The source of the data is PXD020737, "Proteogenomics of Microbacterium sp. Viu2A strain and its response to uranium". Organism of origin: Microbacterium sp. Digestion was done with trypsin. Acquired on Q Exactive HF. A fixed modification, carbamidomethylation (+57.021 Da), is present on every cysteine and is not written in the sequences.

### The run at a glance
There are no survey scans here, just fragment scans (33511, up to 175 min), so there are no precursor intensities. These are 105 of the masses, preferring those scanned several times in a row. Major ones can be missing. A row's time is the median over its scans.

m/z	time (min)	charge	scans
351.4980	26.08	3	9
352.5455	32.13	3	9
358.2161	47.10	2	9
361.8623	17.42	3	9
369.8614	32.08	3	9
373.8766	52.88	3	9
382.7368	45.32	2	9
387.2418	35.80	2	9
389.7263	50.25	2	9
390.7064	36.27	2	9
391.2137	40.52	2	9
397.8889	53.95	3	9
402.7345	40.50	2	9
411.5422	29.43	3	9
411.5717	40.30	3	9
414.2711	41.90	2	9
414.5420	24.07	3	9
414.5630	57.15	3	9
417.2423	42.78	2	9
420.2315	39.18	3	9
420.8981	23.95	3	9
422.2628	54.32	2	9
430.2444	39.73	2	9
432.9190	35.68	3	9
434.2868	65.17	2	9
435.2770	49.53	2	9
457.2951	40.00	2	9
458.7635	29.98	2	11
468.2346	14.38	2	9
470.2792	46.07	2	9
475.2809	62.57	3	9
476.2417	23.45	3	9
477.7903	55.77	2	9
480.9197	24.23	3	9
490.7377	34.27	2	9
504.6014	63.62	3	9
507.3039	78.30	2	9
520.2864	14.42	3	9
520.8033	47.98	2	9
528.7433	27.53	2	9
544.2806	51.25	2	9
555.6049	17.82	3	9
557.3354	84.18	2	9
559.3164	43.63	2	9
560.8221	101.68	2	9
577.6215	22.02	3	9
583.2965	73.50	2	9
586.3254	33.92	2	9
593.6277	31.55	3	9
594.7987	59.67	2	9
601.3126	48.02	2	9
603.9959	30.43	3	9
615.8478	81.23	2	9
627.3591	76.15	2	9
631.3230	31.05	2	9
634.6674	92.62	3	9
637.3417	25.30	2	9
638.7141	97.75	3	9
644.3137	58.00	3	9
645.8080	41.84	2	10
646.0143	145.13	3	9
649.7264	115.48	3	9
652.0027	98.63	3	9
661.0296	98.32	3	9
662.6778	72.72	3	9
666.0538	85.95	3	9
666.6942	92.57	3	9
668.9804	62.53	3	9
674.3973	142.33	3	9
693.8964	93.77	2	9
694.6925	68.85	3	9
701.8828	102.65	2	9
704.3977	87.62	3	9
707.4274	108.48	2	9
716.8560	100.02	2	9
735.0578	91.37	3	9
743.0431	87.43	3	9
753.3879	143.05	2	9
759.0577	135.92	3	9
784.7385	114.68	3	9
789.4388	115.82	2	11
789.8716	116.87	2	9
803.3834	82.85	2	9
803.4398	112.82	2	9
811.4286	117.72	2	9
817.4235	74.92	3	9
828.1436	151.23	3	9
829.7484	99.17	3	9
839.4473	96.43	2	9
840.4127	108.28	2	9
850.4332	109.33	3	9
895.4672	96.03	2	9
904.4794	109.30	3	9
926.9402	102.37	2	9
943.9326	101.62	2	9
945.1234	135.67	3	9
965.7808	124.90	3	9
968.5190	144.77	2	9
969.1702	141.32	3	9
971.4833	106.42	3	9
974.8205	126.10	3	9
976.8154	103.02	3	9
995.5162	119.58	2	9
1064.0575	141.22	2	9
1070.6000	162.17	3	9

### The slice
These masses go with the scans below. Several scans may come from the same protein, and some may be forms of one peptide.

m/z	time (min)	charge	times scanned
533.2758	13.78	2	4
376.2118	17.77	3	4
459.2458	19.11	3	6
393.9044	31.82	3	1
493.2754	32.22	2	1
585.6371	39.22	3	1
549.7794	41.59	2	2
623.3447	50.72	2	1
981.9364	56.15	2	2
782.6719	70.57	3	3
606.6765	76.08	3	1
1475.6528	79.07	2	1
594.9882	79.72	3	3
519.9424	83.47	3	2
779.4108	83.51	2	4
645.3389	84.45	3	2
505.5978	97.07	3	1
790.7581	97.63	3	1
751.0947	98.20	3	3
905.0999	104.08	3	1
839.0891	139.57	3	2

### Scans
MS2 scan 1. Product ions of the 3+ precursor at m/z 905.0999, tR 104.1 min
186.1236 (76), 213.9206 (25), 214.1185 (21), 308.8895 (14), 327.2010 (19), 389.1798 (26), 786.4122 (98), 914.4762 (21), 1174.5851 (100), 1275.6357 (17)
Plausible peptides:
1) NVLENPSWYTAYTPYQPEISQGR 90%
Fragment matches:
m/z 1174.5851: y10
m/z 786.4122: y7
m/z 186.1236: a2
m/z 389.1798: internal-PYQ
m/z 214.1185: b2
m/z 914.4762: y8
m/z 327.2010: b3
m/z 1275.6357: y11

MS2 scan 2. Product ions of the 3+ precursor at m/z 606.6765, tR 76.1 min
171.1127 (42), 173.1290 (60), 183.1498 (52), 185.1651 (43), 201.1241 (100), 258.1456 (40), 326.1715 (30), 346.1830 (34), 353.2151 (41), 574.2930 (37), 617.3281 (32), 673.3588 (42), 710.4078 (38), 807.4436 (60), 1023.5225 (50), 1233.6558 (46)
Plausible peptides:
1) LGISLTPLDTPHQGLQK 90%
Fragment matches:
m/z 201.1241: internal-IS
m/z 173.1290: internal-IS-CO
m/z 807.4436: y7
m/z 1023.5225: y9
m/z 1233.6558: y11
m/z 171.1127: b2
m/z 353.2151: b4-H2O
m/z 258.1456: y2-NH3
m/z 617.3281: y11++
m/z 326.1715: internal-PLD

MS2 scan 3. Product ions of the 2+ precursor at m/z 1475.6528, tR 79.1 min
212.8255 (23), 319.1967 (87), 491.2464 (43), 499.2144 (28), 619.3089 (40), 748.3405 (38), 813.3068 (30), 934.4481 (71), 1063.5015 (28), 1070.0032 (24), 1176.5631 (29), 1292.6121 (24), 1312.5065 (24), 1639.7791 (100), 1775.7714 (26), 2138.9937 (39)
Plausible peptides:
1) SYDEGFNPNATDGYKDIESVEQGDTAK 90%
Fragment matches:
m/z 1639.7791: y15
m/z 319.1967: y3
m/z 934.4481: y9
m/z 491.2464: y5
m/z 619.3089: y6
m/z 748.3405: y7
m/z 813.3068: b7
m/z 1176.5631: y11
m/z 1063.5015: y10
m/z 499.2144: internal-PNATD

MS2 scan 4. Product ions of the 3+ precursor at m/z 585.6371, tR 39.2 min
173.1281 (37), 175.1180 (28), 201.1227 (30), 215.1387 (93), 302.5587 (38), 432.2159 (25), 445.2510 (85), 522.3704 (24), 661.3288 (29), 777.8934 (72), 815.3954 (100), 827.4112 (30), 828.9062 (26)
Plausible peptides:
1) VTFADRHIGPTDAAQR 90%
Fragment matches:
m/z 815.3954: y8
m/z 445.2510: y4
m/z 777.8934: y14++
m/z 173.1281: a2
m/z 827.4112: b7
m/z 201.1227: b2
m/z 661.3288: y6
m/z 175.1180: y1

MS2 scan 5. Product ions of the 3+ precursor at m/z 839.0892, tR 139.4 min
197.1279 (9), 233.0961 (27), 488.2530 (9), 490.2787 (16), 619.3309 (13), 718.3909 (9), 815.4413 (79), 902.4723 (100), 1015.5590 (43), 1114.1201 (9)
Plausible peptides:
1) TMLAALGLDNAGADDALSPVEALMR 90%
Fragment matches:
m/z 902.4723: y8
m/z 815.4413: y7
m/z 1015.5590: y9
m/z 233.0961: b2
m/z 490.2787: y4
m/z 619.3309: y5
m/z 718.3909: y6
m/z 488.2530: b5
m/z 197.1279: internal-PV

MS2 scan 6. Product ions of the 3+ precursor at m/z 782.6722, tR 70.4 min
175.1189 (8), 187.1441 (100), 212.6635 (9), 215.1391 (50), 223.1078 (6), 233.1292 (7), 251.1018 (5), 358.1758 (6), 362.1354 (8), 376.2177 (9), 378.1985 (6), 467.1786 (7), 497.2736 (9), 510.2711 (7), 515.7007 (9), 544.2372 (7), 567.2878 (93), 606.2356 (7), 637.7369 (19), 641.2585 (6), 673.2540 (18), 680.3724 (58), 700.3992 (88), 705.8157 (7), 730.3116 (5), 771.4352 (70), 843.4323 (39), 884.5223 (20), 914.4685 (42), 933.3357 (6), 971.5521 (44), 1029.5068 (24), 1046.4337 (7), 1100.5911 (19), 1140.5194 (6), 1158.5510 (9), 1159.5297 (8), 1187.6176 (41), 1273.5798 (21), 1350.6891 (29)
Plausible peptides: unidentified
Several fragments fit a peptide of similar m/z: TIYSESIAPNLTAGK, charge 2, m/z 782.92; its peaks: b2 215.1391, y4 376.2177, y7 700.3992, y8 771.4352, y9 884.5223, y10 971.5521, y11 1100.5911, y13 1350.6891

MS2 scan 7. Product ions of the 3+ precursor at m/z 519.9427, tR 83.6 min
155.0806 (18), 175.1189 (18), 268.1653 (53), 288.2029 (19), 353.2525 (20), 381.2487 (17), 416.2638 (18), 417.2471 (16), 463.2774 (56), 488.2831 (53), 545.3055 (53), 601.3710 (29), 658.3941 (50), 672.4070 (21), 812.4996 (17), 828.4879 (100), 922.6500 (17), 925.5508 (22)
Plausible peptides:
1) IPSAASETEALAELR 90%
Fragment matches:
m/z 488.2831: y4
m/z 601.3710: y5
m/z 672.4070: y6
m/z 288.2029: y2
m/z 175.1189: y1
m/z 417.2471: y3

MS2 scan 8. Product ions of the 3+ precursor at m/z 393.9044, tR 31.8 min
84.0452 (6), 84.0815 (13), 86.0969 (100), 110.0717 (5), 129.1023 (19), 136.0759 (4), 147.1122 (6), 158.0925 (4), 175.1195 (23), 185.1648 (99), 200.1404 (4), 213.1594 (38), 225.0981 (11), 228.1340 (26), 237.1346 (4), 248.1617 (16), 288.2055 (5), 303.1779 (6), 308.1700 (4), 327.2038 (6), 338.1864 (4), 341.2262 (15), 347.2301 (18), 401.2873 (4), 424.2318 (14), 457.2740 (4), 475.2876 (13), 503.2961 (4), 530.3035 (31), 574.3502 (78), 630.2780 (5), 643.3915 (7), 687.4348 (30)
Plausible peptides:
1) AKSHLLGANLR 99%
Fragment matches:
m/z 86.0969: immonium L/I
m/z 530.3035: y5
m/z 175.1195: y1
m/z 424.2318: b4
m/z 84.0815: immonium K-NH3
m/z 643.3915: y6
m/z 288.2055: y2
m/z 110.0717: immonium H
m/z 503.2961: b10++
m/z 338.1864: internal-SHL
m/z 158.0925: y1-NH3
m/z 200.1404: b2

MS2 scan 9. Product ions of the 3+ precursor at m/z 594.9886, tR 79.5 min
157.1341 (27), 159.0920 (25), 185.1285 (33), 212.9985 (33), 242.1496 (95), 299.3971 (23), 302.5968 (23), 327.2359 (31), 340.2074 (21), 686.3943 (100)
Plausible peptides:
1) IAGLWAGVDVDPAKGTGR 60%
Fragment matches:
m/z 686.3943: y7
m/z 242.1496: b3
m/z 185.1285: b2
m/z 157.1341: a2
m/z 159.0920: immonium W

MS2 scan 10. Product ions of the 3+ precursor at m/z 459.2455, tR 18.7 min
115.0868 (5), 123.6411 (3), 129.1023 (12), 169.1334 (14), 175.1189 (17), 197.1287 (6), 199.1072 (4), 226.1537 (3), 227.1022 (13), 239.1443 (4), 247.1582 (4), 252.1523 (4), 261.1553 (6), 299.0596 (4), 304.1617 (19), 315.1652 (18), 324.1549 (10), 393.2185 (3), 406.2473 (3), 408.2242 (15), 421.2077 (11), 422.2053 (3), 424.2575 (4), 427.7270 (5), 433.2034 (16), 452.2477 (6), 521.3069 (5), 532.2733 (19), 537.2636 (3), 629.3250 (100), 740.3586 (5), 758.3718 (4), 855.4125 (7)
Plausible peptides:
1) PKTPPPEPVEER 99%
Fragment matches:
m/z 629.3250: y5
m/z 304.1617: y2
m/z 532.2733: y4
m/z 315.1652: y5++
m/z 175.1189: y1
m/z 433.2034: y3
m/z 169.1334: internal-PV-CO
m/z 227.1022: internal-PE
m/z 421.2077: internal-PPPE
m/z 324.1549: internal-PPE
m/z 855.4125: y7
m/z 261.1553: b5++
m/z 197.1287: internal-PV
m/z 521.3069: b5
m/z 740.3586: y6-H2O
m/z 199.1072: internal-TP
m/z 424.2575: b4
m/z 252.1523: b5-H2O++
m/z 758.3718: y6
m/z 406.2473: b4-H2O
m/z 226.1537: b2

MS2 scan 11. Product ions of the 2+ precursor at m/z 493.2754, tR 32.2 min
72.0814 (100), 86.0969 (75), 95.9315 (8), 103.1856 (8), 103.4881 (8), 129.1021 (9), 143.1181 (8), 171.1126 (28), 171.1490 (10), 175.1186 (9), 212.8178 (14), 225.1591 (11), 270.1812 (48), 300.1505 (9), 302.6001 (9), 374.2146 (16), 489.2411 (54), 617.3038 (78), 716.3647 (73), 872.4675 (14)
Plausible peptides:
1) LGVVQDAAGR 99%
Fragment matches:
m/z 72.0814: immonium V
m/z 617.3038: y6
m/z 86.0969: immonium L/I
m/z 716.3647: y7
m/z 489.2411: y5
m/z 270.1812: b3
m/z 171.1126: b2
m/z 374.2146: y4
m/z 175.1186: y1
m/z 300.1505: y6-H2O++
m/z 143.1181: a2

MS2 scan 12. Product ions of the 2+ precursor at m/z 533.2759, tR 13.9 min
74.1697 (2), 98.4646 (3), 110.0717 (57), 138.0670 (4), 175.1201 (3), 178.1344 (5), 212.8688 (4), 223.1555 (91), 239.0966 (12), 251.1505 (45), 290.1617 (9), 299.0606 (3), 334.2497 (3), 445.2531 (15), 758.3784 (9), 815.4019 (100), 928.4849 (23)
Against scan 4, the neutral mass is about 689.35 Da lighter. Shared peaks include that scan's y1, y4 and y8.
Plausible peptides:
1) HIGPTDAAQR 99%
Fragment matches:
m/z 815.4019: y8
m/z 223.1555: a2
m/z 110.0717: immonium H
m/z 251.1505: b2
m/z 928.4849: y9
m/z 445.2531: y4
m/z 758.3784: y7
m/z 290.1617: b3-H2O
m/z 175.1201: y1

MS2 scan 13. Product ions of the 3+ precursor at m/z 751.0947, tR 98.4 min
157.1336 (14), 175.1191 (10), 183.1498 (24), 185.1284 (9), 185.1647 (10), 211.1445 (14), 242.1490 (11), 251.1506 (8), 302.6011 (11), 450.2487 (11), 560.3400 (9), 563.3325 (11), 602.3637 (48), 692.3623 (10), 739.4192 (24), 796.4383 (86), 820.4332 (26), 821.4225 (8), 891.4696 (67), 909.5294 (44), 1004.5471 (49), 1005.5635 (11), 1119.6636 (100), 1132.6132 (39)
Plausible peptides:
1) ALGAHLEQALQPLIGHGVTAVR 99%
Fragment matches:
m/z 1119.6636: y11
m/z 796.4383: y8
m/z 891.4696: b9
m/z 1004.5471: b10
m/z 602.3637: y6
m/z 909.5294: y9
m/z 1132.6132: b11
m/z 820.4332: b8
m/z 739.4192: y7
m/z 183.1498: internal-PL-CO
m/z 157.1336: a2
m/z 211.1445: internal-PL
m/z 450.2487: b5
m/z 242.1490: b3
m/z 563.3325: b6
m/z 1005.5635: y19++
m/z 175.1191: y1
m/z 692.3623: b7
m/z 560.3400: y11++
m/z 185.1284: b2
m/z 251.1506: internal-HL

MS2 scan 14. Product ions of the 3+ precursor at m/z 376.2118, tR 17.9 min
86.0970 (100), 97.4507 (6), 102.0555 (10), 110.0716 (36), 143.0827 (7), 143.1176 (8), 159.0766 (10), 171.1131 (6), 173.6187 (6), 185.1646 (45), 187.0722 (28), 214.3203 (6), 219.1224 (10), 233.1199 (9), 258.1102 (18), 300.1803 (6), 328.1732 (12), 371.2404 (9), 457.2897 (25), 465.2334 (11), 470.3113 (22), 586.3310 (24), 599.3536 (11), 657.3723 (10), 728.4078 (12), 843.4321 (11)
Plausible peptides:
1) IVADAAEGKRP 99%
Fragment matches:
m/z 86.0970: immonium L/I
m/z 185.1646: a2
m/z 187.0722: internal-AD
m/z 457.2897: y4
m/z 586.3310: y5
m/z 258.1102: internal-ADA
m/z 728.4078: y7
m/z 843.4321: y8
m/z 657.3723: y6
m/z 102.0555: immonium E
m/z 159.0766: internal-AD-CO
m/z 143.1176: internal-VA-CO
m/z 143.0827: internal-AA
m/z 171.1131: internal-VA

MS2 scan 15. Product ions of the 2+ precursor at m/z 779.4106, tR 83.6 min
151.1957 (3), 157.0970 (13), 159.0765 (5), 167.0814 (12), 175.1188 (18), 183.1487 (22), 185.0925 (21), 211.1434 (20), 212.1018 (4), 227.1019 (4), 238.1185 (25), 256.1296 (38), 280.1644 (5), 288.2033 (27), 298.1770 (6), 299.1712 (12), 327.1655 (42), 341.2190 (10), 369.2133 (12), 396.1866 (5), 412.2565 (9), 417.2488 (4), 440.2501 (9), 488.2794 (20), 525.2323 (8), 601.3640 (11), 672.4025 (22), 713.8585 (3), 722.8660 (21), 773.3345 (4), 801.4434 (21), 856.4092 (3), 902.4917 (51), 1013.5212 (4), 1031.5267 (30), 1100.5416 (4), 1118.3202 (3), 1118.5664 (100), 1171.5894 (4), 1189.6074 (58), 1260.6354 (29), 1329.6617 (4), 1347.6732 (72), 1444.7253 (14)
The same neutral mass as scan 7, at another charge and at about the same time. Shared peaks include that scan's y1, y2, y3, y4, y5 and y6.
Plausible peptides:
1) IPSAASETEALAELR 99%
Fragment matches:
m/z 1118.5664: y10
m/z 1347.6732: y13
m/z 1189.6074: y11
m/z 902.4917: y8
m/z 327.1655: internal-PSAA
m/z 256.1296: internal-PSA
m/z 1031.5267: y9
m/z 1260.6354: y12
m/z 288.2033: y2
m/z 238.1185: internal-PSA-H2O
m/z 672.4025: y6
m/z 183.1487: a2
m/z 185.0925: internal-PS
m/z 722.8660: y14++
m/z 801.4434: y7
m/z 211.1434: b2
m/z 488.2794: y4
m/z 175.1188: y1
m/z 1444.7253: y14
m/z 157.0970: internal-PS-CO
m/z 369.2133: b4
m/z 167.0814: internal-PS-H2O
m/z 601.3640: y5
m/z 341.2190: a4
m/z 440.2501: b5
m/z 412.2565: a5
m/z 298.1770: b3
m/z 280.1644: b3-H2O
m/z 159.0765: internal-SA
m/z 417.2488: y3
m/z 1171.5894: y11-H2O
m/z 1013.5212: y9-H2O
m/z 1329.6617: y13-H2O
m/z 713.8585: y14-H2O++

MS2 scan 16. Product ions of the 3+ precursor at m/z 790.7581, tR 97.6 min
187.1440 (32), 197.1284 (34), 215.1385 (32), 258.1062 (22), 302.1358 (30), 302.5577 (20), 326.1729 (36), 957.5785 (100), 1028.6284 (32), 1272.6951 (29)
Plausible peptides:
1) LTEALGEAVDVEDAPTVIRFPK 60%
Fragment matches:
m/z 957.5785: y8
m/z 326.1729: b3-H2O
m/z 197.1284: b2-H2O
m/z 1028.6284: y9
m/z 187.1440: a2
m/z 215.1385: b2
m/z 302.1358: internal-TEA
m/z 1272.6951: y11
m/z 258.1062: internal-GEA

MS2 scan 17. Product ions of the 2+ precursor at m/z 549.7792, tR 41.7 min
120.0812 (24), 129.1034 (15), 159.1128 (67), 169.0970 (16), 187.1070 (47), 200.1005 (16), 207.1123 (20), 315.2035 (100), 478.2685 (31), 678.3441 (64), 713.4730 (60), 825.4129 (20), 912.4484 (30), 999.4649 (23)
Plausible peptides:
1) VSSFAEYPAK 99%
Fragment matches:
m/z 315.2035: y3
m/z 159.1128: a2
m/z 678.3441: y6
m/z 187.1070: b2
m/z 478.2685: y4
m/z 912.4484: y8
m/z 120.0812: immonium F
m/z 999.4649: y9
m/z 825.4129: y7
m/z 169.0970: b2-H2O
m/z 129.1034: y1-H2O

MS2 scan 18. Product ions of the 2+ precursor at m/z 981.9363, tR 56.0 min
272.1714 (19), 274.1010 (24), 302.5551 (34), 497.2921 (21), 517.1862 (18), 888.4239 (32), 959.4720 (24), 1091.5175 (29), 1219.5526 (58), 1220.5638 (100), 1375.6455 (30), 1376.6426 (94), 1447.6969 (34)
Plausible peptides:
1) GDSGEAAGVEMANYNPQPR 90%
Fragment matches:
m/z 1219.5526: y10
m/z 888.4239: y7
m/z 1375.6455: y12
m/z 274.1010: internal-SGE
m/z 959.4720: y8
m/z 497.2921: y4
m/z 272.1714: y2
m/z 517.1862: b6

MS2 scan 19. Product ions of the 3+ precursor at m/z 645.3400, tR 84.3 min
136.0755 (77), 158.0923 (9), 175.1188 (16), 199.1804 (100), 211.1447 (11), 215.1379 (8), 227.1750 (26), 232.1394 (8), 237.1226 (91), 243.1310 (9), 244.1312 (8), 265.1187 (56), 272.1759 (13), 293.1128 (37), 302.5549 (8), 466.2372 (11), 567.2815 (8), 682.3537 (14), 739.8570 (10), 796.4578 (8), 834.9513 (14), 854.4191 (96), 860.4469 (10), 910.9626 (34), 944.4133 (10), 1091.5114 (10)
Plausible peptides:
1) ILGTADAALADRVEEYAR 90%
Fragment matches:
m/z 199.1804: a2
m/z 854.4191: y16++
m/z 136.0755: immonium Y
m/z 265.1187: internal-EY-CO
m/z 293.1128: internal-EY
m/z 910.9626: y17++
m/z 227.1750: b2
m/z 175.1188: y1
m/z 682.3537: y12++
m/z 739.8570: y13++
m/z 1091.5114: y9-NH3
m/z 158.0923: y1-NH3

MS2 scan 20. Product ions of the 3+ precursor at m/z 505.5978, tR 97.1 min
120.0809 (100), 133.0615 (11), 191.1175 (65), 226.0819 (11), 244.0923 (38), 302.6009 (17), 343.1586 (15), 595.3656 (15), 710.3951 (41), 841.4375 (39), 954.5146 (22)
Plausible peptides:
1) AFDQVLMDVALHR 90%
Fragment matches:
m/z 120.0809: immonium F
m/z 191.1175: a2
m/z 710.3951: y6
m/z 841.4375: y7
m/z 244.0923: internal-DQ
m/z 954.5146: y8
m/z 595.3656: y5
m/z 343.1586: internal-DQV

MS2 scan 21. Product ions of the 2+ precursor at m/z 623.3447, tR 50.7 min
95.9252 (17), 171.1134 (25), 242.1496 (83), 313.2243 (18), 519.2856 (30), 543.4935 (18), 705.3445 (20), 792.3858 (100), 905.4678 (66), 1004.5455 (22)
Plausible peptides:
1) LGAVLSADGSTVR 99%
Fragment matches:
m/z 792.3858: y8
m/z 242.1496: b3
m/z 905.4678: y9
m/z 519.2856: y5
m/z 171.1134: b2
m/z 1004.5455: y10
m/z 705.3445: y7

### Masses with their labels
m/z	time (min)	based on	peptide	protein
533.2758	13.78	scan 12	HIGPTDAAQR	gcvP
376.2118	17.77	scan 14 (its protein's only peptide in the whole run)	IVADAAEGKRP	YdeI/OmpD-associated family protein (A0ACD4B556) (rests on one peptide)
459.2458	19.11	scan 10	PKTPPPEPVEER	DNA topoisomerase (ATP-hydrolyzing) (A0AAD3ZZX7)
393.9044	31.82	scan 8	AKSHLLGANLR	RNA polymerase sigma factor (A0ACD4BAZ8)
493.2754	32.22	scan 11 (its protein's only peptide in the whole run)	LGVVQDAAGR	Uncharacterized protein (A0ACD4BBR3) (rests on one peptide)
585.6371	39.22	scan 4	VTFADRHIGPTDAAQR	gcvP
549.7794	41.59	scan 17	VSSFAEYPAK	DNA topoisomerase (ATP-hydrolyzing) (A0AAD3ZZX7)
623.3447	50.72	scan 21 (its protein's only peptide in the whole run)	LGAVLSADGSTVR	Alpha/beta fold hydrolase (A0AAJ5VE62) (rests on one peptide)
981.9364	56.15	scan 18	GDSGEAAGVEMANYNPQPR	ABC transporter family substrate-binding protein (A0AAD4A024)
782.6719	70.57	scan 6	not assigned	-
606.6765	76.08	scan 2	LGISLTPLDTPHQGLQK	anthranilate synthase (A0AAJ5SHN7)
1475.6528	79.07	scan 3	SYDEGFNPNATDGYKDIESVEQGDTAK	ABC transporter family substrate-binding protein (A0AAD4A024)
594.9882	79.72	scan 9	IAGLWAGVDVDPAKGTGR (uncertain)	rocD, if the peptide is right
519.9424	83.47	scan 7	IPSAASETEALAELR	gcvP
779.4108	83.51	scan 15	IPSAASETEALAELR	gcvP
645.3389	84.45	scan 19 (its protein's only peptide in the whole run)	ILGTADAALADRVEEYAR	purE (rests on one peptide)
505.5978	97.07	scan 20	AFDQVLMDVALHR	dxs2
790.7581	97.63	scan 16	LTEALGEAVDVEDAPTVIRFPK (uncertain)	dxs2, if the peptide is right
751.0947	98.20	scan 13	ALGAHLEQALQPLIGHGVTAVR	rocD
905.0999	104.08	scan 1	NVLENPSWYTAYTPYQPEISQGR	gcvP
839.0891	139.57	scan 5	TMLAALGLDNAGADDALSPVEALMR	gcvP

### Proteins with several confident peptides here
- Scans 1, 4, 5, 7, 12 and 15: 5 peptides of Glycine dehydrogenase (decarboxylating) (gcvP, A0AAJ5SK22, Microbacterium maritypicum). These scans cover residues 20-60, 82-96 and 125-147 of its 985 residues.
- Scans 3 and 18: 2 peptides of ABC transporter family substrate-binding protein (F6W70_09620, A0AAD4A024, Microbacterium maritypicum). These scans cover residues 34-52 and 154-180 of its 569 residues.
- Scans 10 and 17: 2 peptides of DNA topoisomerase (ATP-hydrolyzing) (F6W70_08890, A0AAD3ZZX7, Microbacterium maritypicum). These scans cover residues 2-13 and 737-746 of its 813 residues.